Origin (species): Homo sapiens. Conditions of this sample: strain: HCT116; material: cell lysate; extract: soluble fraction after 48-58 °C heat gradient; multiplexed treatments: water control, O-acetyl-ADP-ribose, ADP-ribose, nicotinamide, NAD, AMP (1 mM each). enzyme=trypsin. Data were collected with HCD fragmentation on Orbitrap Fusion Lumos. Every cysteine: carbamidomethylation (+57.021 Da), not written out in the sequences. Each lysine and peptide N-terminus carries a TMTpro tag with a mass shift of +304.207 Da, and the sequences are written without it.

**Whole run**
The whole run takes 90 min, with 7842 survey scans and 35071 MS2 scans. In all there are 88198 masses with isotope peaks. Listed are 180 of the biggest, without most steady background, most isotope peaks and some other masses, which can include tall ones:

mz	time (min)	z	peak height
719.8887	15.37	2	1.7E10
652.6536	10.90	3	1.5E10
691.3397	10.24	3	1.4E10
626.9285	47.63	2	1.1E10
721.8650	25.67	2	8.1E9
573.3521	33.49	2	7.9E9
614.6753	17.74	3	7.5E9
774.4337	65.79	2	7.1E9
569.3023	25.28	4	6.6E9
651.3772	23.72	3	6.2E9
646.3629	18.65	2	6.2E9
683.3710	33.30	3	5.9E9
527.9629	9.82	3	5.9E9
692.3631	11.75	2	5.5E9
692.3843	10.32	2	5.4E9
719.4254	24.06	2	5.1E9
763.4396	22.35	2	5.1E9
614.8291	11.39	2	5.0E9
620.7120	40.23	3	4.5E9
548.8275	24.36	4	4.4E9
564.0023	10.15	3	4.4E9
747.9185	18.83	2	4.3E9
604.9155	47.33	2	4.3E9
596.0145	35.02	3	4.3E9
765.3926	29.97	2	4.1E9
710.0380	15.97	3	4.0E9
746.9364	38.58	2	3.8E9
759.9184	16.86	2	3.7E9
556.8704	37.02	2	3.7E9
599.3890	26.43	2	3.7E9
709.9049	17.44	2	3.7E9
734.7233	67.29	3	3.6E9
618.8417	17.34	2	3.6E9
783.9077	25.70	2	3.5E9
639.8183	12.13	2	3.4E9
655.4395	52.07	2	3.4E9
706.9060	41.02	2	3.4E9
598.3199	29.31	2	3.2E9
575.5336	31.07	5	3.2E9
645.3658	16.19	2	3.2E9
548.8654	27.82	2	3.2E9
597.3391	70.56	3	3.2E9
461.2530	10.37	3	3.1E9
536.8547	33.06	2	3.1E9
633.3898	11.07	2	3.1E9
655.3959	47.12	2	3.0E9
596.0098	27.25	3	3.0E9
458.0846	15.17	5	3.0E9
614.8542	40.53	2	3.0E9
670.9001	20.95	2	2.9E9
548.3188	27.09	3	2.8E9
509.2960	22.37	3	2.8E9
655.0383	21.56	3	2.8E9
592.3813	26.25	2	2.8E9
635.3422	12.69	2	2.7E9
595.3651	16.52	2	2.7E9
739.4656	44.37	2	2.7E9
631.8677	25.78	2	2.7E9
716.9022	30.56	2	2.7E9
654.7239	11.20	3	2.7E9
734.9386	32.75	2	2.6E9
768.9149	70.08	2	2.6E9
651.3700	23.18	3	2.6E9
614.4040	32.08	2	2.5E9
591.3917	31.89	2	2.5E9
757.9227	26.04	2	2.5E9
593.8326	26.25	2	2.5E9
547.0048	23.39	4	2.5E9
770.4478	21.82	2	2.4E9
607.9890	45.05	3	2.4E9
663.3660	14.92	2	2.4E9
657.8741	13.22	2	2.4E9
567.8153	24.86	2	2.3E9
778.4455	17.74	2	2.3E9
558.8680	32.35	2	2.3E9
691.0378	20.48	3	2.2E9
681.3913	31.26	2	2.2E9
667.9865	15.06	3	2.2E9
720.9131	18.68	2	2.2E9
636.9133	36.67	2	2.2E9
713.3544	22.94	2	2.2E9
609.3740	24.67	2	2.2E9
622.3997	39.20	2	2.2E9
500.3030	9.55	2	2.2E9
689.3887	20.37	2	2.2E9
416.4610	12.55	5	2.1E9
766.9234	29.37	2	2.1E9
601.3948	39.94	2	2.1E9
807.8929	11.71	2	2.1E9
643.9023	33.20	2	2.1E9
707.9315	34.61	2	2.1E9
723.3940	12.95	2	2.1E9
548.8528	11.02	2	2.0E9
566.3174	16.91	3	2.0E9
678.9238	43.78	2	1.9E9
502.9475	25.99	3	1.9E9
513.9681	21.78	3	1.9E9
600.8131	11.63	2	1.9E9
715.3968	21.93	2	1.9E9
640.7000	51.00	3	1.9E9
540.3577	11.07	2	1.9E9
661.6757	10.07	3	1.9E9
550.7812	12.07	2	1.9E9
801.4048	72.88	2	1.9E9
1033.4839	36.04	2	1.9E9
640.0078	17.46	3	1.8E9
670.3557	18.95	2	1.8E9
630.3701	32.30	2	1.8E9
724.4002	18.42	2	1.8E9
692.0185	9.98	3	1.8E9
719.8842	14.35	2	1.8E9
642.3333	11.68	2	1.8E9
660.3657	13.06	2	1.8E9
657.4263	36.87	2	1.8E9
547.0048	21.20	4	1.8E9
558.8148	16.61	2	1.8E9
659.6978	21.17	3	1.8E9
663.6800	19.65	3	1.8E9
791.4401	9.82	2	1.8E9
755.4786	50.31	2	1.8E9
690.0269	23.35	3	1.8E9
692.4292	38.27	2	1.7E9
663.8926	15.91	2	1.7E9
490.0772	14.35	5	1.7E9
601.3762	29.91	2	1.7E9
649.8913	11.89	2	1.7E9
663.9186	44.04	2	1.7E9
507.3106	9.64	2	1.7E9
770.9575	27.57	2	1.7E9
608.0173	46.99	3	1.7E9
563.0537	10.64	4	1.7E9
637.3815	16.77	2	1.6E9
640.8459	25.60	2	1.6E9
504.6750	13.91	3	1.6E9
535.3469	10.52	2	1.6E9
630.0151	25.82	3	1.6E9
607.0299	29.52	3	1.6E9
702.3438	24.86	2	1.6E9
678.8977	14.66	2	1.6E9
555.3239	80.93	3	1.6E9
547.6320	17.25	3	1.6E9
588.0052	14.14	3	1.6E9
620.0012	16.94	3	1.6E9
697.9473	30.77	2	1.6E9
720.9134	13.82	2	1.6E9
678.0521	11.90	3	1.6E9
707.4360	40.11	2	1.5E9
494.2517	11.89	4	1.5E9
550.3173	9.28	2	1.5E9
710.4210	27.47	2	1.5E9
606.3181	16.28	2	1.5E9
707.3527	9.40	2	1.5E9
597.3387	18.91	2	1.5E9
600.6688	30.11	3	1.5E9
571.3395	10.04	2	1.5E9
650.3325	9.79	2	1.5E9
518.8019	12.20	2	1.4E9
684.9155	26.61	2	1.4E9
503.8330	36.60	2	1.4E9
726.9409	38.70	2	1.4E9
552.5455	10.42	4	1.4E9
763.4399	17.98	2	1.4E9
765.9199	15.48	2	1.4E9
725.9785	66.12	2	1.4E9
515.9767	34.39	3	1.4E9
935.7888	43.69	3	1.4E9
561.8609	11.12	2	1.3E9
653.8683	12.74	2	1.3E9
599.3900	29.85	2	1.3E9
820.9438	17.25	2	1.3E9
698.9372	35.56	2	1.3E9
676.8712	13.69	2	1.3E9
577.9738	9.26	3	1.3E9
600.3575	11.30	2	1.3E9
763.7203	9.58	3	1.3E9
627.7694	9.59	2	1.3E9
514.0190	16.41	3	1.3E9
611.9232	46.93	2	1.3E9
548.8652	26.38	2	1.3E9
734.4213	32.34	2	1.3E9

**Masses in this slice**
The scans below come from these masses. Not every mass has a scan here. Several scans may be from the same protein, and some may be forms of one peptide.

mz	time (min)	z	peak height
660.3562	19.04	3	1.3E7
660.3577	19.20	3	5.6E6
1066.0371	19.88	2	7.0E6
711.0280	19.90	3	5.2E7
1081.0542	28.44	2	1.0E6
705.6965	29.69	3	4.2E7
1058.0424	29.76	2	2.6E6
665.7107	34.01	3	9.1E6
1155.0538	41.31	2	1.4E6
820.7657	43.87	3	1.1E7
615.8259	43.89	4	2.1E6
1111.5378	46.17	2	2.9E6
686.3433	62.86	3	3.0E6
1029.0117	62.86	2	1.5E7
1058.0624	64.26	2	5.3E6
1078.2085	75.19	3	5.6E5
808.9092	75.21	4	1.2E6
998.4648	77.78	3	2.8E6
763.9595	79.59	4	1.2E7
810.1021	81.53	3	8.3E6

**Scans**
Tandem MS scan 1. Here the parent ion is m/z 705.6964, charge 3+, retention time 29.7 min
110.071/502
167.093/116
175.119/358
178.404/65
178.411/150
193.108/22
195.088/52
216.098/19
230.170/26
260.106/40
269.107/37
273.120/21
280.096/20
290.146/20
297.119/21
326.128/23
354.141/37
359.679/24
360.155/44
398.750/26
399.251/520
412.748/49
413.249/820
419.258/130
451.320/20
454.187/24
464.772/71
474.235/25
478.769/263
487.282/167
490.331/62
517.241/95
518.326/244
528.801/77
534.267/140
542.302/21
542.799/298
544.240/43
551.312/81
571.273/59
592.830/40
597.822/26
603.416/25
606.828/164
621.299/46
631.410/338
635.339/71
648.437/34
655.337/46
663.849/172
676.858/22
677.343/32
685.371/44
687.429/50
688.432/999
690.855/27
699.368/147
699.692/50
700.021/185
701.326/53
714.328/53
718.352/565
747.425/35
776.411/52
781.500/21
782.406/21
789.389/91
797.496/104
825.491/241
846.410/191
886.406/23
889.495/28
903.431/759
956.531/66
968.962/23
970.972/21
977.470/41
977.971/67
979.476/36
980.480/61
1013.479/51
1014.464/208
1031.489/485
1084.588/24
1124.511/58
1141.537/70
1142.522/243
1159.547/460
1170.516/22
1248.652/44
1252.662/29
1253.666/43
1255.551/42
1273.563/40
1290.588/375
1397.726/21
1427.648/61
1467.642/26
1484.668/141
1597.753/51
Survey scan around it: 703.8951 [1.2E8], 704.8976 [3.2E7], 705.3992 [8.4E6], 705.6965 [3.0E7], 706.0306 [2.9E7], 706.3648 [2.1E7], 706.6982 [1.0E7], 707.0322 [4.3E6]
Leading candidate: NVLGHMQQGGAPSPFDR [high]
Source protein: ATP-dependent 6-phosphofructokinase, platelet type (PFKP, Q01813)
Fragment matches: 110.071 [imm H] | 167.093 [int(GH-CO)] | 175.119 [y1] | 195.088 [int(GH)] | 260.106 [int(MQ)] | 269.107 [int(HM)] | 273.120 [y2-NH3] | 290.146 [y2] | 326.128 [int(GHM)] | 359.679 [y6++] | 360.155 [int(PFD)] | 413.249 [b5++] | 419.258 [b1] | 454.187 [int(GHMQ)] | 478.769 [b6++] | 490.331 [a2] | 517.241 [y4-NH3] | 518.326 [b2] | 534.267 [y4] | 542.799 [b7++] | 544.240 [int(PSPFD)] | 571.273 [y11-H2O++] | 597.822 [b8-H2O++] | 603.416 [a3] | 606.828 [b8++] | 621.299 [y5] | 631.410 [b3] | 635.339 [b9++] | 655.337 [b10-NH3++] | 663.849 [b10++] | 688.432 [b4] | 690.855 [b11-NH3++] | 699.368 [b11++] | 699.692 [precursor-H2O+++] | 700.021 [precursor-NH3+++] | 701.326 [y6-NH3] | 714.328 [y13++] | 718.352 [y6] | 782.406 [b13-H2O++] | 789.389 [y7] | 797.496 [a5] | 825.491 [b5] | 846.410 [y8] | 886.406 [y9-NH3] | 903.431 [y9] | 956.531 [b6] | 1013.479 [y10-H2O] | 1014.464 [y10-NH3] | 1031.489 [y10] | 1084.588 [b7] | 1141.537 [y11-H2O] | 1142.522 [y11-NH3] | 1159.547 [y11] | 1273.563 [y12-NH3] | 1290.588 [y12] | 1397.726 [b11] | 1427.648 [y13] | 1467.642 [y14-NH3] | 1484.668 [y14] | 1597.753 [y15]

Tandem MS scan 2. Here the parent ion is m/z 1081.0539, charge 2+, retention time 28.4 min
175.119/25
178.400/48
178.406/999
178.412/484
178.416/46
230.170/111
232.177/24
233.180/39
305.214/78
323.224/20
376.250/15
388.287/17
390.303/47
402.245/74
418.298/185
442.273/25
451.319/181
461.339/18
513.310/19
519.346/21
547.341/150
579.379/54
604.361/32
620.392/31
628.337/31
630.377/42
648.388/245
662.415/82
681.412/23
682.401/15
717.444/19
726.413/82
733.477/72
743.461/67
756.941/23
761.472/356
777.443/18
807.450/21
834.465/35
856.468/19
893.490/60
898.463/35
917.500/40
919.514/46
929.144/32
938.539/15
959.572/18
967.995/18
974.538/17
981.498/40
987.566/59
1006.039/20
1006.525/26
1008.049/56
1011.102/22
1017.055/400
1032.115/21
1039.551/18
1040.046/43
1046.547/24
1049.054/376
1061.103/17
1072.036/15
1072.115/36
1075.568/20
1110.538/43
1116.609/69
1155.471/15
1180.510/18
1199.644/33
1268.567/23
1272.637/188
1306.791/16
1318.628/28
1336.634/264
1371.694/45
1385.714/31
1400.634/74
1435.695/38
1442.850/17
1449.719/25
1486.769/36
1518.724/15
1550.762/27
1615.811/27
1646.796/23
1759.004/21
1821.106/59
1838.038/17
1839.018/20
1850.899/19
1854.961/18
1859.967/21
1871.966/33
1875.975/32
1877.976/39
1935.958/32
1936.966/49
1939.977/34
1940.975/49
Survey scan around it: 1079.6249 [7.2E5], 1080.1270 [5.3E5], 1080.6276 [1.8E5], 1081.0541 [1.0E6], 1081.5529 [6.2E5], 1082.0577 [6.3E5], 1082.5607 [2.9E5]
Leading candidate: LETLPEEM[Oxidation]GDM[Oxidation]QK [high]
Source protein: Erbin (ERBIN, Q96RT1)
Fragment matches: 305.214 [tag ion] | 390.303 [a1] | 418.298 [b1] | 451.319 [y1] | 519.346 [a2] | 547.341 [b2] | 579.379 [y2] | 620.392 [a3] | 630.377 [b3-H2O] | 648.388 [b3] | 662.415 [y3-CH4SO] | 726.413 [y3] | 733.477 [a4] | 743.461 [b4-H2O] | 761.472 [b4] | 777.443 [y4-CH4SO] | 834.465 [y5-CH4SO] | 898.463 [y5] | 959.572 [a6] | 981.498 [y6-CH4SO] | 987.566 [b6] | 1049.054 [precursor-CH4SO++] | 1110.538 [y7-CH4SO] | 1116.609 [b7] | 1199.644 [b8-CH4SO] | 1336.634 [y9-CH4SO] | 1371.694 [b10-CH4SO] | 1400.634 [y9] | 1435.695 [b10] | 1449.719 [y10-CH4SO] | 1518.724 [b11-CH4SO] | 1550.762 [y11-CH4SO] | 1646.796 [b12-CH4SO]

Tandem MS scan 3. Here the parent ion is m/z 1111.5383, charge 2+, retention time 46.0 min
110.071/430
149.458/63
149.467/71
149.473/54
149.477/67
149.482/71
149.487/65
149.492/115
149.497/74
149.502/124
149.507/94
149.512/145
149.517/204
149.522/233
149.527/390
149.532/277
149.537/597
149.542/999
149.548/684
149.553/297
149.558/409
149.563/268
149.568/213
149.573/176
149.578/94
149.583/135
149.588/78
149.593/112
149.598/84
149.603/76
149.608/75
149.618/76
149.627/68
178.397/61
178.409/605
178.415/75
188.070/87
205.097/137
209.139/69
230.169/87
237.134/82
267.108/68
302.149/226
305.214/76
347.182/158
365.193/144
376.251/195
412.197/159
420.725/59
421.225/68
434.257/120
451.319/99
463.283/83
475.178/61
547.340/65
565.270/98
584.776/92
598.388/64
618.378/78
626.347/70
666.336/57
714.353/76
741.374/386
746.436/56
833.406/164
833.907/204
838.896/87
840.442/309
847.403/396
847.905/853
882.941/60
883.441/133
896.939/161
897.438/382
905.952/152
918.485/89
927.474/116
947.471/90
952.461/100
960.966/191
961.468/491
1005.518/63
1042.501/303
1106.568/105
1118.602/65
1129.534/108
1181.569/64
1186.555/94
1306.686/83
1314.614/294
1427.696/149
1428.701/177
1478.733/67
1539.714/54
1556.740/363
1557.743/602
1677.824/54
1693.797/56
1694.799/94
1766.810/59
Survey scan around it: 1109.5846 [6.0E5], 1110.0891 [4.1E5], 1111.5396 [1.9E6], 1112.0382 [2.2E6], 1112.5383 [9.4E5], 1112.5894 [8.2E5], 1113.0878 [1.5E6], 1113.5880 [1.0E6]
Leading candidate: ASYDVSDSGQLEHVQPW [high]
Source protein: ATP-dependent 6-phosphofructokinase, platelet type (PFKP, Q01813)
Fragment matches: 110.071 [imm H] | 205.097 [y1] | 302.149 [y2] | 305.214 [tag ion] | 365.193 [int(HVQ)] | 376.251 [b1] | 412.197 [y3-H2O] | 463.283 [b2] | 626.347 [b3] | 666.336 [y5] | 741.374 [b4] | 838.896 [b13-NH3++] | 840.442 [b5] | 847.403 [b13++] | 896.939 [b14++] | 927.474 [b6] | 952.461 [b15-NH3++] | 960.966 [b15++] | 1042.501 [b7] | 1129.534 [b8] | 1186.555 [b9] | 1314.614 [b10] | 1427.696 [b11] | 1428.701 [b11 isotope] | 1539.714 [b12-NH3] | 1556.740 [b12] | 1557.743 [b12 isotope] | 1693.797 [b13] | 1694.799 [b13 isotope]

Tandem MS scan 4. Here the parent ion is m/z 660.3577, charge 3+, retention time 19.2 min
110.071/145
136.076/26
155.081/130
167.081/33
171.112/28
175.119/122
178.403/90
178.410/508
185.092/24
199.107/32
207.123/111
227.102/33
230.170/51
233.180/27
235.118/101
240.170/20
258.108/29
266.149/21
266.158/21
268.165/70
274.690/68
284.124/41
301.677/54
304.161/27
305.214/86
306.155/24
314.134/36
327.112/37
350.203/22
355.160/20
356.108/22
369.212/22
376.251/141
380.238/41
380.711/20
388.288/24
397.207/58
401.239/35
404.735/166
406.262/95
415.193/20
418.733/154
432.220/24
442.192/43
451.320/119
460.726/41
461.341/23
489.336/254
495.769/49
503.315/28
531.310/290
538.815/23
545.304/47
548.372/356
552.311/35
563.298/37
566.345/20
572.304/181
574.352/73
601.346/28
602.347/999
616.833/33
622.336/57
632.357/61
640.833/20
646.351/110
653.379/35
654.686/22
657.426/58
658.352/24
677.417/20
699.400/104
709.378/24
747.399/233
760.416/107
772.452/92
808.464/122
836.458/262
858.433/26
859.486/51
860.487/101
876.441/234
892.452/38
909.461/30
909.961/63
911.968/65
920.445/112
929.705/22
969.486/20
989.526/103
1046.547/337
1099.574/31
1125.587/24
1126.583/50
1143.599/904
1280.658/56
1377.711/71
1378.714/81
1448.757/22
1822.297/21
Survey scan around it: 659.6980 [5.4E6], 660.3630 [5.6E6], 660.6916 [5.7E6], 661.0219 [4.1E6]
Leading candidate: PEAPHPGLETTLQER [high]
Source protein: Coiled-coil and C2 domain-containing protein 1A (CC2D1A, Q6P1N0)
Fragment matches: 110.071 [imm H] | 155.081 [int(PG)] | 171.112 [int(GL)] | 175.119 [y1] | 207.123 [int(PH-CO)] | 235.118 [int(PH)] | 258.108 [int(QE)] | 268.165 [int(PGL)] | 304.161 [y2] | 305.214 [tag ion] | 306.155 [int(APH)] | 397.207 [int(PGLE)] | 415.193 [y3-NH3] | 418.733 [b5++] | 432.220 [y3] | 495.769 [b7++] | 503.315 [a2] | 531.310 [b2] | 545.304 [y4] | 552.311 [b8++] | 563.298 [y10-H2O++] | 572.304 [y10++] | 574.352 [a3] | 602.347 [b3] | 616.833 [b9++] | 640.833 [y11++] | 646.351 [y5] | 658.352 [b10-H2O++] | 699.400 [b4] | 747.399 [y6] | 808.464 [a5] | 836.458 [b5] | 858.433 [y7-H2O] | 876.441 [y7] | 989.526 [y8] | 1046.547 [y9] | 1125.587 [y10-H2O] | 1126.583 [y10-NH3] | 1143.599 [y10] | 1280.658 [y11] | 1377.711 [y12] | 1378.714 [y12 isotope] | 1448.757 [y13]

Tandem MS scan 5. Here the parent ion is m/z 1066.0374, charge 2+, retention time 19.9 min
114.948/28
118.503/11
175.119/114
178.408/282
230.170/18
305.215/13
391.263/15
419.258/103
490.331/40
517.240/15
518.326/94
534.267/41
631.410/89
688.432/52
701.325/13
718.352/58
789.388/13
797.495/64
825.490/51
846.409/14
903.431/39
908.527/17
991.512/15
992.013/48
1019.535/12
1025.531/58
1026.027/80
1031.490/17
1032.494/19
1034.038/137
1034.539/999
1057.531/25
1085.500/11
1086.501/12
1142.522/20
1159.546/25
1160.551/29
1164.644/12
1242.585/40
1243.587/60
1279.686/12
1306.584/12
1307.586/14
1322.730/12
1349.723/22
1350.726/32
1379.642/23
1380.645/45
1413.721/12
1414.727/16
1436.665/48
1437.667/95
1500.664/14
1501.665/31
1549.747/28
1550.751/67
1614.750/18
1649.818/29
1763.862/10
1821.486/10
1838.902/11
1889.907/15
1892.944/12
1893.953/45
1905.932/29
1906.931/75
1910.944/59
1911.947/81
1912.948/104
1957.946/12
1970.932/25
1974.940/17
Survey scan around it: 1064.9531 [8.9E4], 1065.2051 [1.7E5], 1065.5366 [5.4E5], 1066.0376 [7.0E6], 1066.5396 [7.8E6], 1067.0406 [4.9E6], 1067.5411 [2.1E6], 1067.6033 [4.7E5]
Relative to scan 1, the neutral mass is about 15.99 Da heavier. The peaks in common include scan 1's y1, y4, y6, y7, y8, y9, y10 and y11. Shifted by that mass: that scan's b11 to 1413.721, y12 to 1306.584, y14 to 1500.664.
Leading candidate: NVLGHM[Oxidation]QQGGAPSPFDR [high]
Source protein: ATP-dependent 6-phosphofructokinase, platelet type (PFKP, Q01813)
Fragment matches: 175.119 [y1] | 305.215 [tag ion] | 391.263 [a1] | 419.258 [b1] | 490.331 [a2] | 517.240 [y4-NH3] | 518.326 [b2] | 534.267 [y4] | 631.410 [b3] | 688.432 [b4] | 701.325 [y6-NH3] | 718.352 [y6] | 789.388 [y7] | 797.495 [a5] | 825.490 [b5] | 846.409 [y8] | 903.431 [y9] | 908.527 [b6-CH4SO] | 1031.490 [y10] | 1032.494 [y10 isotope] | 1034.038 [precursor-CH4SO++] | 1057.531 [precursor-NH3++] | 1142.522 [y11-NH3] | 1159.546 [y11] | 1160.551 [y11 isotope] | 1164.644 [b8-CH4SO] | 1242.585 [y12-CH4SO] | 1243.587 [y12-CH4SO isotope] | 1306.584 [y12] | 1307.586 [y12 isotope] | 1349.723 [b11-CH4SO] | 1350.726 [b11-CH4SO isotope] | 1379.642 [y13-CH4SO] | 1413.721 [b11] | 1414.727 [b11 isotope] | 1436.665 [y14-CH4SO] | 1500.664 [y14] | 1549.747 [y15-CH4SO] | 1892.944 [b16-CH4SO]

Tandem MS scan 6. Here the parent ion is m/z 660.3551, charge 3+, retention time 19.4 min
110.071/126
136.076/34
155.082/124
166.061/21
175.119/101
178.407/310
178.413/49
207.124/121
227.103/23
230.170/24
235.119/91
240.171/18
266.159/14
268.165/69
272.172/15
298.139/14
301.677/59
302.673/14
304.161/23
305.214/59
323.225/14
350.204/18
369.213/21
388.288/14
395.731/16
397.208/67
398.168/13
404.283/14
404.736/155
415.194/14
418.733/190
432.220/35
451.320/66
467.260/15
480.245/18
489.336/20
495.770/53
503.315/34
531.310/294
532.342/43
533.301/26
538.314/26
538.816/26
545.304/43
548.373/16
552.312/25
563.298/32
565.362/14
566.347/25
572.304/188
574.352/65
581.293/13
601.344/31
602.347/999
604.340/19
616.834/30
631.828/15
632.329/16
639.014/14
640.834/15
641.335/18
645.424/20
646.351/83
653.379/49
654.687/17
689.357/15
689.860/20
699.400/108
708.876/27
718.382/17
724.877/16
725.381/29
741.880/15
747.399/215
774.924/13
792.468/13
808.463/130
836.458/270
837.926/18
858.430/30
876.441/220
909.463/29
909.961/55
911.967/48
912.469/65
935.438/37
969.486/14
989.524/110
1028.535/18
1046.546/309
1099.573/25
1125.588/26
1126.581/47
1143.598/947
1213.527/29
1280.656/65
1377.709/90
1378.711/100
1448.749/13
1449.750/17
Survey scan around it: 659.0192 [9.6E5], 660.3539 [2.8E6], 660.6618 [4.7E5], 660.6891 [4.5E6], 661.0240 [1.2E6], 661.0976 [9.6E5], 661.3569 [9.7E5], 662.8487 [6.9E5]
The same precursor as scan 4 and at about the same time. Shared peaks include that scan's y8, y9, y10, y10++, y11, y11++, y12 and y13.
Leading candidate: PEAPHPGLETTLQER [high]
Source protein: Coiled-coil and C2 domain-containing protein 1A (CC2D1A, Q6P1N0)
Fragment matches: 110.071 [imm H] | 155.082 [int(PG)] | 175.119 [y1] | 207.124 [int(PH-CO)] | 235.119 [int(PH)] | 268.165 [int(PGL)] | 298.139 [int(EAP)] | 304.161 [y2] | 305.214 [tag ion] | 397.208 [int(PGLE)] | 415.194 [y3-NH3] | 418.733 [b5++] | 432.220 [y3] | 467.260 [b6++] | 495.770 [b7++] | 503.315 [a2] | 531.310 [b2] | 545.304 [y4] | 552.312 [b8++] | 563.298 [y10-H2O++] | 572.304 [y10++] | 574.352 [a3] | 602.347 [b3] | 616.834 [b9++] | 631.828 [y11-H2O++] | 632.329 [y11-H2O++ isotope] | 640.834 [y11++] | 641.335 [y11++ isotope] | 646.351 [y5] | 689.357 [y12++] | 689.860 [y12++ isotope] | 699.400 [b4] | 708.876 [b11-H2O++] | 724.877 [y13++] | 747.399 [y6] | 808.463 [a5] | 836.458 [b5] | 858.430 [y7-H2O] | 876.441 [y7] | 989.524 [y8] | 1028.535 [y9-H2O] | 1046.546 [y9] | 1125.588 [y10-H2O] | 1126.581 [y10-NH3] | 1143.598 [y10] | 1280.656 [y11] | 1377.709 [y12] | 1378.711 [y12 isotope] | 1448.749 [y13] | 1449.750 [y13 isotope]

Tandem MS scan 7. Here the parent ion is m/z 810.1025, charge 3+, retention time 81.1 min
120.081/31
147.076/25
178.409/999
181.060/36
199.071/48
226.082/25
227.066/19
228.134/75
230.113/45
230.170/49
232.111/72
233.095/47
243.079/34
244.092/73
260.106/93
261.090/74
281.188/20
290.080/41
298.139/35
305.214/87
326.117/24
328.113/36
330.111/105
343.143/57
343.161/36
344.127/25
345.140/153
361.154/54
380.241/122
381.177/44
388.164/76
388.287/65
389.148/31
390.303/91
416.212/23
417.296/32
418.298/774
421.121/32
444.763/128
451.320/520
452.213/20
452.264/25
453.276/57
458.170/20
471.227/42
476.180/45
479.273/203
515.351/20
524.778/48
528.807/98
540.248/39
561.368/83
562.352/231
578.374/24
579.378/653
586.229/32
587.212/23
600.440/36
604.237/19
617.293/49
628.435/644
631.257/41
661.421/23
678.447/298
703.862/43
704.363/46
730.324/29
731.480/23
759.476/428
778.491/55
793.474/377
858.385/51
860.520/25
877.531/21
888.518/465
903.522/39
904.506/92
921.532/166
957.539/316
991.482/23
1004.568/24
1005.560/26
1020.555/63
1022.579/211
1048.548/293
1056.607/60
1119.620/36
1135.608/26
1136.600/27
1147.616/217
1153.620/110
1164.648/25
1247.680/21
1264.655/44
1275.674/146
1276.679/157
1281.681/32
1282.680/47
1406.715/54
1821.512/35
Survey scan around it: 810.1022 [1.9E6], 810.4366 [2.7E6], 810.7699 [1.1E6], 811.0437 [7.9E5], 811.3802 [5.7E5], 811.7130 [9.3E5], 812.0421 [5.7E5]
Leading candidate: LPLMECVQMTQDVQK [high]
Source protein: ATP-dependent 6-phosphofructokinase, platelet type (PFKP, Q01813)
Fragment matches: 228.134 [int(VQ)] | 230.113 [int(TQ)] | 232.111 [int(CV-CO)] | 233.095 [int(MT)] | 243.079 [int(ME-H2O)] | 244.092 [int(QD)] | 260.106 [int(CV)] | 261.090 [int(ME)] | 290.080 [int(EC)] | 305.214 [tag ion] | 343.143 [int(QMT-H2O)] | 343.161 [int(QDV)] | 345.140 [int(TQD)] | 361.154 [int(QMT)] | 388.164 [int(CVQ)] | 389.148 [int(ECV)] | 390.303 [a1] | 418.298 [b1] | 421.121 [int(MEC)] | 451.320 [y1] | 452.264 [y5-H2O++] | 471.227 [int(PLME)] | 476.180 [int(MTQD)] | 515.351 [b2] | 561.368 [y2-H2O] | 562.352 [y2-NH3] | 579.378 [y2] | 600.440 [a3] | 628.435 [b3] | 631.257 [int(PLMEC)] | 661.421 [y3-NH3] | 678.447 [y3] | 730.324 [int(PLMECV)] | 731.480 [a4] | 759.476 [b4] | 793.474 [y4] | 860.520 [a5] | 888.518 [b5] | 903.522 [y5-H2O] | 904.506 [y5-NH3] | 921.532 [y5] | 1004.568 [y6-H2O] | 1005.560 [y6-NH3] | 1020.555 [a6] | 1022.579 [y6] | 1048.548 [b6] | 1119.620 [a7] | 1135.608 [y7-H2O] | 1136.600 [y7-NH3] | 1147.616 [b7] | 1153.620 [y7] | 1247.680 [a8] | 1264.655 [y8-NH3] | 1275.674 [b8] | 1276.679 [b8 isotope] | 1281.681 [y8] | 1282.680 [y8 isotope] | 1406.715 [b9]

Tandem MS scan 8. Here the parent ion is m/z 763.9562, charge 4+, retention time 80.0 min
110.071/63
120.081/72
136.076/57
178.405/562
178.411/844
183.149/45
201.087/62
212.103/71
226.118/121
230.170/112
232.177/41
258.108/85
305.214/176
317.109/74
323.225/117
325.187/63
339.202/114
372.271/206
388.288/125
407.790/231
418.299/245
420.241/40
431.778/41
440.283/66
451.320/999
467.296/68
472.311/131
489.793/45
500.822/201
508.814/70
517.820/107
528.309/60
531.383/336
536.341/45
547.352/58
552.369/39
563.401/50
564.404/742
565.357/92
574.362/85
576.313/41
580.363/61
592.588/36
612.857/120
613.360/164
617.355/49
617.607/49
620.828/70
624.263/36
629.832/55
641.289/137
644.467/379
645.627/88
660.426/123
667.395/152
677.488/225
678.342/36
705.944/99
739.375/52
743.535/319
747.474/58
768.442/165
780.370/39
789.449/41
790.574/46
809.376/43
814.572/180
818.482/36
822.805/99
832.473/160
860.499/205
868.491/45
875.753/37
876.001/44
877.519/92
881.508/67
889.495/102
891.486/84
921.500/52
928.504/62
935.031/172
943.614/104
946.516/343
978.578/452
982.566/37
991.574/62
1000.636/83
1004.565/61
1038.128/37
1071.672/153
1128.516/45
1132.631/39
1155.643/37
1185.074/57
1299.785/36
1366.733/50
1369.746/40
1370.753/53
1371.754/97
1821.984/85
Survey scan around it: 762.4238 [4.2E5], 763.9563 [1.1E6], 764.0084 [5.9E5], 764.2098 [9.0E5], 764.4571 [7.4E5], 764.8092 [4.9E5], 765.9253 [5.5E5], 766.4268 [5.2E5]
Leading candidate: IIIVAEGAIDTQNKPITSEK [high]
Source protein: ATP-dependent 6-phosphofructokinase, platelet type (PFKP, Q01813)
Fragment matches: 258.108 [int(AEG)] | 305.214 [tag ion] | 418.299 [b1] | 451.320 [y1] | 489.793 [y6++] | 531.383 [b2] | 580.363 [y2] | 644.467 [b3] | 667.395 [y3] | 705.944 [y7++] | 743.535 [b4] | 768.442 [y4] | 814.572 [b5] | 818.482 [y9-NH3++] | 877.519 [y10++] | 935.031 [y11++] | 943.614 [b6] | 978.578 [y6] | 982.566 [y12-H2O++] | 991.574 [y12++] | 1000.636 [b7] | 1038.128 [b14++] | 1071.672 [b8] | 1155.643 [y16++] | 1299.785 [b10]

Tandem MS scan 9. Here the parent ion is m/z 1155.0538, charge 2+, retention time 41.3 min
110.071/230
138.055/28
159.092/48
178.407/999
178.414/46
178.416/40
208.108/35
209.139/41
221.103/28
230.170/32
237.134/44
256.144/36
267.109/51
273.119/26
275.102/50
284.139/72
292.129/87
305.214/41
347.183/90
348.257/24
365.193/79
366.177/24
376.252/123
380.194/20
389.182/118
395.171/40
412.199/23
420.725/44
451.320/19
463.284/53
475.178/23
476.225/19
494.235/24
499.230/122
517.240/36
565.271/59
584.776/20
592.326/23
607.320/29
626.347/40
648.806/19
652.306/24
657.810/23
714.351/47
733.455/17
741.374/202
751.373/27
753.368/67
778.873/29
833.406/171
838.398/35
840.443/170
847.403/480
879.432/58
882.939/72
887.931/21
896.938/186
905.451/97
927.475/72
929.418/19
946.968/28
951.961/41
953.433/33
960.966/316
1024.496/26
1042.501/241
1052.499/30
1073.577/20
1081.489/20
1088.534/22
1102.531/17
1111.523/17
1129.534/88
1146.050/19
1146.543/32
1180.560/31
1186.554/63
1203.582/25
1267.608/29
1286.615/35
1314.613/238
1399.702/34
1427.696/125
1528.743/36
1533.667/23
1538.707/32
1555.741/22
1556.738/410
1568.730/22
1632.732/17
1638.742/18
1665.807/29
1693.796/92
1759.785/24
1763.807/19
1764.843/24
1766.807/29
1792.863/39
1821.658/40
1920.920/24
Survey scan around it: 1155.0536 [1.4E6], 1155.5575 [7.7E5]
Relative to scan 3, this peptide measures about 87.03 Da heavier. The peaks in common include that scan's b9, b10, b11, b12, b13, b13++, b14++ and b15++. Moved by the same mass: scan 3's y1 to 292.129 (y2 here), y2 to 389.182 (y3 here), y5 to 753.368 (y6 here).
Leading candidate: ASYDVSDSGQLEHVQPWS [high]
Source protein: ATP-dependent 6-phosphofructokinase, platelet type (PFKP, Q01813)
Fragment matches: 110.071 [imm H] | 159.092 [imm W] | 209.139 [int(HV-CO)] | 237.134 [int(HV)] | 256.144 [int(PW-CO)] | 267.109 [int(EH)] | 273.119 [int(SGQ)] | 284.139 [int(PW)] | 292.129 [y2] | 305.214 [tag ion] | 348.257 [a1] | 365.193 [int(HVQ)] | 366.177 [int(EHV)] | 376.252 [b1] | 380.194 [int(LEH)] | 389.182 [y3] | 412.199 [int(QPW)] | 463.284 [b2] | 494.235 [int(EHVQ)] | 499.230 [y4-H2O] | 517.240 [y4] | 626.347 [b3] | 741.374 [b4] | 753.368 [y6] | 838.398 [b13-H2O++] | 840.443 [b5] | 847.403 [b13++] | 887.931 [b14-H2O++] | 896.938 [b14++] | 927.475 [b6] | 951.961 [b15-H2O++] | 960.966 [b15++] | 1024.496 [b7-H2O] | 1042.501 [b7] | 1102.531 [b17++] | 1111.523 [b8-H2O] | 1129.534 [b8] | 1146.050 [precursor-H2O++] | 1146.543 [precursor-NH3++] | 1186.554 [b9] | 1267.608 [y11] | 1286.615 [a10] | 1314.613 [b10] | 1399.702 [a11] | 1427.696 [b11] | 1528.743 [a12] | 1556.738 [b12] | 1568.730 [y14] | 1665.807 [a13] | 1693.796 [b13] | 1792.863 [b14] | 1920.920 [b15]

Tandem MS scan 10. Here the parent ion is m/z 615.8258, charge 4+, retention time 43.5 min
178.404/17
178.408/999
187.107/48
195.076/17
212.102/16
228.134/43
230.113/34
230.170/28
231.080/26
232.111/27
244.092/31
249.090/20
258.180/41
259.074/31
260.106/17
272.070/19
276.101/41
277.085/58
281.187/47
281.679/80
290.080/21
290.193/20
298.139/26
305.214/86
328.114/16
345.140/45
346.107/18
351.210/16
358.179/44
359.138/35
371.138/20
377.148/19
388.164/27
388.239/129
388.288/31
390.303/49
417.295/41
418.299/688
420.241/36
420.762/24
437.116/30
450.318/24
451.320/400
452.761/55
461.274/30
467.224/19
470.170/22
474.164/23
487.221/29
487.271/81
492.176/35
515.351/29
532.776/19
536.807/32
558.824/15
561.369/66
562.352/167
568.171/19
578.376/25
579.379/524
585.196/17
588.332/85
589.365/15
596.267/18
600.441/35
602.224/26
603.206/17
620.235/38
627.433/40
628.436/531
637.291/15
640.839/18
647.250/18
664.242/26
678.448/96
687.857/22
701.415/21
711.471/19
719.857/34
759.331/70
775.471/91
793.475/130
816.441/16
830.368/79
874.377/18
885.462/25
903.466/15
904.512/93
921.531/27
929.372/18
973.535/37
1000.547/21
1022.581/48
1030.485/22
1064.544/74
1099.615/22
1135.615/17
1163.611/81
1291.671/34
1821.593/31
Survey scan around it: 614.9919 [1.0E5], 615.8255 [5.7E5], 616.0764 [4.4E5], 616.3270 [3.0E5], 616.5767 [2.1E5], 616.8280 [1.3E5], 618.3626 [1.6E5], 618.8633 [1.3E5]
Compared with scan 7, the neutral mass is about 31.99 Da heavier. Shared peaks include that scan's b2, b3, y1, y2, y3, y4, y5 and y6.
Leading candidate: LPLM[Oxidation]ECVQM[Oxidation]TQDVQK [high]
Source protein: ATP-dependent 6-phosphofructokinase, platelet type (PFKP, Q01813)
Fragment matches: 212.102 [int(TQ-H2O)] | 228.134 [int(VQ)] | 230.113 [int(TQ)] | 231.080 [int(M[Oxidation]T-H2O)] | 232.111 [int(CV-CO)] | 244.092 [int(QD)] | 249.090 [int(M[Oxidation]T)] | 259.074 [int(M[Oxidation]E-H2O)] | 260.106 [int(CV)] | 272.070 [int(EC-H2O)] | 276.101 [int(QM[Oxidation])] | 277.085 [int(M[Oxidation]E)] | 281.679 [y2-NH3++] | 290.080 [int(EC)] | 290.193 [y2++] | 305.214 [tag ion] | 345.140 [int(TQD)] | 358.179 [int(PLM[Oxidation])] | 359.138 [int(QM[Oxidation]T-H2O)] | 377.148 [int(QM[Oxidation]T)] | 388.164 [int(CVQ)] | 388.239 [y4-H2O++] | 390.303 [a1] | 418.299 [b1] | 437.116 [int(M[Oxidation]EC)] | 451.320 [y1] | 452.761 [y5-NH3++] | 461.274 [y5++] | 487.221 [int(PLM[Oxidation]E)] | 492.176 [int(M[Oxidation]TQD)] | 515.351 [b2] | 561.369 [y2-H2O] | 562.352 [y2-NH3] | 579.379 [y2] | 600.441 [a3] | 628.436 [b3] | 647.250 [int(PLM[Oxidation]EC)] | 678.448 [y3] | 711.471 [b4-CH4SO] | 775.471 [b4] | 793.475 [y4] | 904.512 [b5] | 921.531 [y5] | 1000.547 [b6-CH4SO] | 1022.581 [y6] | 1064.544 [b6] | 1099.615 [b7-CH4SO] | 1135.615 [a7] | 1163.611 [b7] | 1291.671 [b8]

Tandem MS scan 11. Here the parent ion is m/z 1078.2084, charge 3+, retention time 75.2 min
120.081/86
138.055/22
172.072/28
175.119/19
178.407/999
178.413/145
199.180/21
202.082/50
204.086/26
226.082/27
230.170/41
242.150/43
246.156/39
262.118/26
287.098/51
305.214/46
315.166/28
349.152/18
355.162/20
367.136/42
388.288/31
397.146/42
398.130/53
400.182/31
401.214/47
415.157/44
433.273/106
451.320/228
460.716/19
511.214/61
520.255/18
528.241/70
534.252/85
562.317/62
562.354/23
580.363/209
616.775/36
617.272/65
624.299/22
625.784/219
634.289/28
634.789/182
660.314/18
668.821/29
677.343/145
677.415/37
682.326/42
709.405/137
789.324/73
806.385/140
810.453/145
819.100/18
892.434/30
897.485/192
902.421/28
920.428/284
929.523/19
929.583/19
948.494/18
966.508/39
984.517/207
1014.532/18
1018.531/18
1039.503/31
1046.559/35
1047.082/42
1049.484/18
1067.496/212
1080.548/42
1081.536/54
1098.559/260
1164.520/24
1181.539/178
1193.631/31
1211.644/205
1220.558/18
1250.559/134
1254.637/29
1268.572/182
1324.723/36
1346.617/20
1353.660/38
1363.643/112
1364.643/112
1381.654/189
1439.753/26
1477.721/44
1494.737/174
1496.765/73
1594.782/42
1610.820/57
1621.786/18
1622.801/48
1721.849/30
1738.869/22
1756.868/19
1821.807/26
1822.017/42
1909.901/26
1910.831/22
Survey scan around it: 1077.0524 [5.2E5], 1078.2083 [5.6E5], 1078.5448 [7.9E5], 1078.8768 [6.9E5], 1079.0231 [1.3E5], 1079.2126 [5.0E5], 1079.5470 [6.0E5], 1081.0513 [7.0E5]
Leading candidate: QEDENFNSLLQNGDILNSSTEEK [high]
Source protein: Erbin (ERBIN, Q96RT1)
Fragment matches: 120.081 [imm F] | 172.072 [int(NG)] | 202.082 [int(NS)] | 242.150 [int(LQ)] | 262.118 [int(NF)] | 287.098 [int(NGD)] | 305.214 [tag ion] | 315.166 [int(NSL)] | 349.152 [int(FNS)] | 400.182 [int(NGDI)] | 415.157 [int(QNGD)] | 433.273 [b1] | 451.320 [y1] | 562.317 [b2] | 562.354 [y2-H2O] | 580.363 [y2] | 660.314 [b3-NH3] | 677.343 [b3] | 709.405 [y3] | 806.385 [b4] | 810.453 [y4] | 892.434 [a5] | 897.485 [y5] | 902.421 [b5-H2O] | 920.428 [b5] | 966.508 [y6-H2O] | 984.517 [y6] | 1039.503 [a6] | 1049.484 [b6-H2O] | 1067.496 [b6] | 1080.548 [y7-H2O] | 1081.536 [y7-NH3] | 1098.559 [y7] | 1164.520 [b7-NH3] | 1181.539 [b7] | 1193.631 [y8-H2O] | 1211.644 [y8] | 1250.559 [b8-H2O] | 1268.572 [b8] | 1324.723 [y9] | 1353.660 [a9] | 1363.643 [b9-H2O] | 1364.643 [b9-H2O isotope] | 1381.654 [b9] | 1439.753 [y10] | 1477.721 [b10-NH3] | 1494.737 [b10] | 1496.765 [y11] | 1610.820 [y12] | 1622.801 [b11] | 1721.849 [y13-NH3] | 1738.869 [y13]

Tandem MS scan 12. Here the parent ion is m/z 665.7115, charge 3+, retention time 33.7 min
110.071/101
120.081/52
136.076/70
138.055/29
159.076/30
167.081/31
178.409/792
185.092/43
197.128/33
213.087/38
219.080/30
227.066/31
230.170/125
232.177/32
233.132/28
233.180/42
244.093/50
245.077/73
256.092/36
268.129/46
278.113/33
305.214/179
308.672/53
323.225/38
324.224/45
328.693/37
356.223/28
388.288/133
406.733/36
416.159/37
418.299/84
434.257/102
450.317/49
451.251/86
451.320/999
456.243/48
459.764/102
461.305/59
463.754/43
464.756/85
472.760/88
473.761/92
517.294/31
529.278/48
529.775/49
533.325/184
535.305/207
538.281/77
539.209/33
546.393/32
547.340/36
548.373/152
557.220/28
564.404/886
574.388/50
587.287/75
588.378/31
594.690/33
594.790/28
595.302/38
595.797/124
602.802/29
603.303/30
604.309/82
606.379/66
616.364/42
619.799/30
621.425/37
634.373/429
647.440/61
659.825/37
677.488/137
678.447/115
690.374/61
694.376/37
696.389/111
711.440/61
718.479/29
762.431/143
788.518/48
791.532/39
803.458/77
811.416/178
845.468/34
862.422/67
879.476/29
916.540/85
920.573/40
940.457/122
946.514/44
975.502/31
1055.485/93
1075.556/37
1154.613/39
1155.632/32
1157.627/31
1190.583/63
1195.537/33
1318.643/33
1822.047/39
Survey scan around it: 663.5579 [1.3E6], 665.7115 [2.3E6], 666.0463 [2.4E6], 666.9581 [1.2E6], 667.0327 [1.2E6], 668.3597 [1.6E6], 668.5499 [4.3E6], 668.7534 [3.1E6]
Leading candidate: SHSITNMEIGGLK [high]
Source protein: Erbin (ERBIN, Q96RT1)
Fragment matches: 110.071 [imm H] | 305.214 [tag ion] | 308.672 [b3++] | 406.733 [b5-H2O++] | 451.320 [y1] | 463.754 [b6-H2O++] | 472.760 [b6++] | 529.278 [b7-H2O++] | 529.775 [b7-H2O++ isotope] | 538.281 [b7++] | 546.393 [y2-H2O] | 564.404 [y2] | 602.802 [b8++] | 603.303 [b8++ isotope] | 621.425 [y3] | 678.447 [y4] | 791.532 [y5] | 920.573 [y6] | 1075.556 [b7]

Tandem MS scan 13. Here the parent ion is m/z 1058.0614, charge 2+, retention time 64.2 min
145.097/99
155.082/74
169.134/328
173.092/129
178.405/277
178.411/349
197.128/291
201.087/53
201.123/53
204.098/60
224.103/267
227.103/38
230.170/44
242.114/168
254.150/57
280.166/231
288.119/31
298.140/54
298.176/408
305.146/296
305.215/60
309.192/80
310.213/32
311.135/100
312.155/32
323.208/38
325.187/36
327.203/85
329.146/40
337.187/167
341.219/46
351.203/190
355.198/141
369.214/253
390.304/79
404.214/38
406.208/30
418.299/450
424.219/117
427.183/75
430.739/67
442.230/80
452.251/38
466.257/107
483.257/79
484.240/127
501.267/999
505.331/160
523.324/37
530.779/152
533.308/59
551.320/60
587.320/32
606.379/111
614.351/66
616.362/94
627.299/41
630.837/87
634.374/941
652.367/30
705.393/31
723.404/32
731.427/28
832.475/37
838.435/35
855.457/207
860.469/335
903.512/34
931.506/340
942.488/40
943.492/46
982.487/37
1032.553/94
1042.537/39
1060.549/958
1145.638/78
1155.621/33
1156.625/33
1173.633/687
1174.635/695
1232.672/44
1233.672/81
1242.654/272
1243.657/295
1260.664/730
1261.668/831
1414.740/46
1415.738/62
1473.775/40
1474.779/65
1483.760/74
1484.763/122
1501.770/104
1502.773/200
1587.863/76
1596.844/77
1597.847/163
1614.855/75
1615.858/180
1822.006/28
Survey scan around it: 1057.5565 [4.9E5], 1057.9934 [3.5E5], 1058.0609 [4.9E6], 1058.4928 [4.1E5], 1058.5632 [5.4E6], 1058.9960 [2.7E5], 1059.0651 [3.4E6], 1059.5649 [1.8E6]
Leading candidate: ISEPEAEISPGSLPVTAN [high]
Source protein: Erbin (ERBIN, Q96RT1)
Fragment matches: 145.097 [int(TA-CO)] | 155.082 [int(PG)] | 169.134 [int(PV-CO)] | 173.092 [int(TA)] | 197.128 [int(PV)] | 201.087 [int(EA)] | 201.123 [int(IS)] | 204.098 [y2] | 224.103 [int(SPG-H2O)] | 227.103 [int(EP)] | 242.114 [int(SPG)] | 280.166 [int(ISP-H2O)] | 288.119 [y3-NH3] | 298.140 [int(PEA)] | 298.176 [int(ISP)] | 305.146 [y3] | 305.215 [tag ion] | 310.213 [int(LPV)] | 329.146 [int(SPGS)] | 355.198 [int(ISPG)] | 369.214 [int(PVTA)] | 390.304 [a1] | 404.214 [y4] | 418.299 [b1] | 427.183 [int(EPEA)] | 452.251 [int(PGSLP)] | 483.257 [y5-H2O] | 484.240 [y5-NH3] | 501.267 [y5] | 505.331 [b2] | 551.320 [int(PGSLPV)] | 606.379 [a3] | 614.351 [y6] | 616.362 [b3-H2O] | 627.299 [int(PEAEIS)] | 634.374 [b3] | 731.427 [b4] | 832.475 [a5] | 838.435 [y9-NH3] | 855.457 [y9] | 860.469 [b5] | 903.512 [a6] | 931.506 [b6] | 942.488 [y10] | 943.492 [y10 isotope] | 1032.553 [a7] | 1042.537 [b7-H2O] | 1060.549 [b7] | 1145.638 [a8] | 1155.621 [b8-H2O] | 1156.625 [b8-H2O isotope] | 1173.633 [b8] | 1174.635 [b8 isotope] | 1232.672 [a9] | 1242.654 [b9-H2O] | 1243.657 [b9-H2O isotope] | 1260.664 [b9] | 1261.668 [b9 isotope] | 1414.740 [b11] | 1415.738 [b11 isotope] | 1473.775 [a12] | 1474.779 [a12 isotope] | 1483.760 [b12-H2O] | 1484.763 [b12-H2O isotope] | 1501.770 [b12] | 1596.844 [b13-H2O] | 1614.855 [b13]

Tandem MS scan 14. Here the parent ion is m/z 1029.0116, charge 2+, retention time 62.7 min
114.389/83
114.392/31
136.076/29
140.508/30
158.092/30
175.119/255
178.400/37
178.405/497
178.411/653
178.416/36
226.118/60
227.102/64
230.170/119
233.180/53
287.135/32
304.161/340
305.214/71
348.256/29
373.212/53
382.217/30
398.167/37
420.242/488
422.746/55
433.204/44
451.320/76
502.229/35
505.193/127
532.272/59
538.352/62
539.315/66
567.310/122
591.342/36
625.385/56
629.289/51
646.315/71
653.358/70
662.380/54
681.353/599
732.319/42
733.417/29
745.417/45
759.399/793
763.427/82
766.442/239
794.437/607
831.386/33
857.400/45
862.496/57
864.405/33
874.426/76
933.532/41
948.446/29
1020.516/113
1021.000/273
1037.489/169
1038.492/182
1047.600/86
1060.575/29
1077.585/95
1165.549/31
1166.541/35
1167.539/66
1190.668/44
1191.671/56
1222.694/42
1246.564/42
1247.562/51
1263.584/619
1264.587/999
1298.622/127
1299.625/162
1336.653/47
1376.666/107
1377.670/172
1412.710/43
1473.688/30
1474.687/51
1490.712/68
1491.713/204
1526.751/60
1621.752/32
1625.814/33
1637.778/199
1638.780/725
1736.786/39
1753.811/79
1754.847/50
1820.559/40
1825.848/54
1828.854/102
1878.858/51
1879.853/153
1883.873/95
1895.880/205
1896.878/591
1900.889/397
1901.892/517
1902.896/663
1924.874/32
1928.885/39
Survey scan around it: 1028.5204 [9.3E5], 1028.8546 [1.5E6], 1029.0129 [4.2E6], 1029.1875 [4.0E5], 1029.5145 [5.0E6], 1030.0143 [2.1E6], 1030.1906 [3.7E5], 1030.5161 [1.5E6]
Leading candidate: DFNLPEYDLNVEER [high]
Source protein: Erbin (ERBIN, Q96RT1)
Fragment matches: 136.076 [imm Y] | 158.092 [y1-NH3] | 175.119 [y1] | 287.135 [y2-NH3] | 304.161 [y2] | 305.214 [tag ion] | 420.242 [b1] | 433.204 [y3] | 505.193 [int(PEYD)] | 532.272 [y4] | 539.315 [a2] | 567.310 [b2] | 629.289 [y5-NH3] | 646.315 [y5] | 653.358 [a3] | 681.353 [b3] | 732.319 [int(PEYDLN)] | 759.399 [y6] | 766.442 [a4] | 794.437 [b4] | 857.400 [y7-NH3] | 874.426 [y7] | 1037.489 [y8] | 1038.492 [y8 isotope] | 1166.541 [y9] | 1246.564 [y10-NH3] | 1247.562 [y10-NH3 isotope] | 1263.584 [y10] | 1298.622 [b8] | 1299.625 [b8 isotope] | 1376.666 [y11] | 1377.670 [y11 isotope] | 1473.688 [y12-NH3] | 1474.687 [y12-NH3 isotope] | 1490.712 [y12] | 1637.778 [y13]

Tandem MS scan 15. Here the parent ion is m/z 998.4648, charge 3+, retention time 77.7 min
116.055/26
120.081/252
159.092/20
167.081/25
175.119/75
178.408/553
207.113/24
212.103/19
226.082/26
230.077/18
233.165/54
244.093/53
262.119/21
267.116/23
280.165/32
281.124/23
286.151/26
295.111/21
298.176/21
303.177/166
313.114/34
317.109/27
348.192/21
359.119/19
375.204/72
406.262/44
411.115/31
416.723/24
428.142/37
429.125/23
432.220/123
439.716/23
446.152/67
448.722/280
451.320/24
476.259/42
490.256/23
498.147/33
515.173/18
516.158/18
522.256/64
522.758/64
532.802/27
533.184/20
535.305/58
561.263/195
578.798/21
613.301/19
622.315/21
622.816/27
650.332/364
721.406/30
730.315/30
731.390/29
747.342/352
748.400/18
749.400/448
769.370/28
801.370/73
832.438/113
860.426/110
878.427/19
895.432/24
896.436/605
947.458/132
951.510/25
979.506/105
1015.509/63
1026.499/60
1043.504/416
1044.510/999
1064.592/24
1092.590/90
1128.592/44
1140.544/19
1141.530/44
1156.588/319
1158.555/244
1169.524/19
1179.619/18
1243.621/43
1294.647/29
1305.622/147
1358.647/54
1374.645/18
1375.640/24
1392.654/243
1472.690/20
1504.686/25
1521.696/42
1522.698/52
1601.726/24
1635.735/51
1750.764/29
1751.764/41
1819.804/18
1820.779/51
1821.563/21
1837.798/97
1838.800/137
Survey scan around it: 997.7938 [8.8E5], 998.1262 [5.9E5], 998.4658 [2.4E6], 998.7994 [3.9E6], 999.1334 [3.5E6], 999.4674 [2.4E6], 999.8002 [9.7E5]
Leading candidate: TEDVM[Oxidation]FISDNESFNPSLWEEQR [high]
Source protein: Erbin (ERBIN, Q96RT1)
Fragment matches: 120.081 [imm F] | 159.092 [imm W] | 175.119 [y1] | 212.103 [int(NP)] | 226.082 [int(NE-H2O)] | 230.077 [int(DN)] | 244.093 [int(NE)] | 262.119 [int(FN)] | 267.116 [int(M[Oxidation]F-CO)] | 280.165 [int(PSL-H2O)] | 286.151 [y2-NH3] | 295.111 [int(M[Oxidation]F)] | 298.176 [int(PSL)] | 303.177 [y2] | 317.109 [int(SDN)] | 348.192 [int(FIS)] | 359.119 [int(DNE)] | 406.262 [b1] | 432.220 [y3] | 446.152 [int(SDNE)] | 522.758 [y8++] | 535.305 [b2] | 561.263 [y4] | 613.301 [int(PSLWE)] | 650.332 [b3] | 721.406 [a4] | 730.315 [y5-NH3] | 731.390 [b4-H2O] | 747.342 [y5] | 749.400 [b4] | 832.438 [b5-CH4SO] | 860.426 [y6] | 878.427 [b5-H2O] | 896.436 [b5] | 947.458 [y7] | 979.506 [b6-CH4SO] | 1015.509 [a6] | 1026.499 [y8-H2O] | 1043.504 [b6] | 1044.510 [y8] | 1092.590 [b7-CH4SO] | 1128.592 [a7] | 1140.544 [y9-H2O] | 1141.530 [y9-NH3] | 1156.588 [b7] | 1158.555 [y9] | 1179.619 [b8-CH4SO] | 1243.621 [b8] | 1294.647 [b9-CH4SO] | 1305.622 [y10] | 1358.647 [b9] | 1374.645 [y11-H2O] | 1375.640 [y11-H2O isotope] | 1392.654 [y11] | 1472.690 [b10] | 1521.696 [y12] | 1522.698 [y12 isotope] | 1601.726 [b11] | 1635.735 [y13] | 1750.764 [y14] | 1751.764 [y14 isotope] | 1819.804 [y15-H2O] | 1820.779 [y15-NH3] | 1837.798 [y15] | 1838.800 [y15 isotope]

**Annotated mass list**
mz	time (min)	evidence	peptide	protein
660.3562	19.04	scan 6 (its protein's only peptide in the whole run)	PEAPHPGLETTLQER	CC2D1A (rests on one peptide)
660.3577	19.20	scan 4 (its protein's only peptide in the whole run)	PEAPHPGLETTLQER	CC2D1A (rests on one peptide)
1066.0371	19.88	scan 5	NVLGHM[Oxidation]QQGGAPSPFDR	PFKP
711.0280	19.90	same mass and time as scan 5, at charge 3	NVLGHM[Oxidation]QQGGAPSPFDR	PFKP
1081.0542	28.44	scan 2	LETLPEEM[Oxidation]GDM[Oxidation]QK	ERBIN
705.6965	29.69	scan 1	NVLGHMQQGGAPSPFDR	PFKP
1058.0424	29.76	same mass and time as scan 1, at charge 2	NVLGHMQQGGAPSPFDR	PFKP
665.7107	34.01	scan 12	SHSITNMEIGGLK	ERBIN
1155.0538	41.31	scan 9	ASYDVSDSGQLEHVQPWS	PFKP
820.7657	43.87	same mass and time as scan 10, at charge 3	LPLM[Oxidation]ECVQM[Oxidation]TQDVQK	PFKP
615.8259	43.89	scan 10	LPLM[Oxidation]ECVQM[Oxidation]TQDVQK	PFKP
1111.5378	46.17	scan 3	ASYDVSDSGQLEHVQPW	PFKP
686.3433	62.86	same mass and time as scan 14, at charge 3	DFNLPEYDLNVEER	ERBIN
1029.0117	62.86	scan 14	DFNLPEYDLNVEER	ERBIN
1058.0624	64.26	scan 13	ISEPEAEISPGSLPVTAN	ERBIN
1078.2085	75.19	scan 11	QEDENFNSLLQNGDILNSSTEEK	ERBIN
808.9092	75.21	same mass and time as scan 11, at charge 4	QEDENFNSLLQNGDILNSSTEEK	ERBIN
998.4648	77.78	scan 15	TEDVM[Oxidation]FISDNESFNPSLWEEQR	ERBIN
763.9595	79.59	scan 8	IIIVAEGAIDTQNKPITSEK	PFKP
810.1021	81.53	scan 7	LPLMECVQMTQDVQK	PFKP

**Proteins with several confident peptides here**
- Scans 1, 3, 5, 7, 8, 9 and 10: 5 peptides of ATP-dependent 6-phosphofructokinase, platelet type (PFKP, Q01813). These scans cover residues 268-287, 355-369, 667-683 and 766-783 of its 784 residues.
- Scans 2, 11, 12, 13, 14 and 15: 6 peptides of Erbin (ERBIN, Q96RT1). These scans cover residues 357-369, 433-454, 561-578, 697-719, 727-740 and 870-882 of its 1412 residues.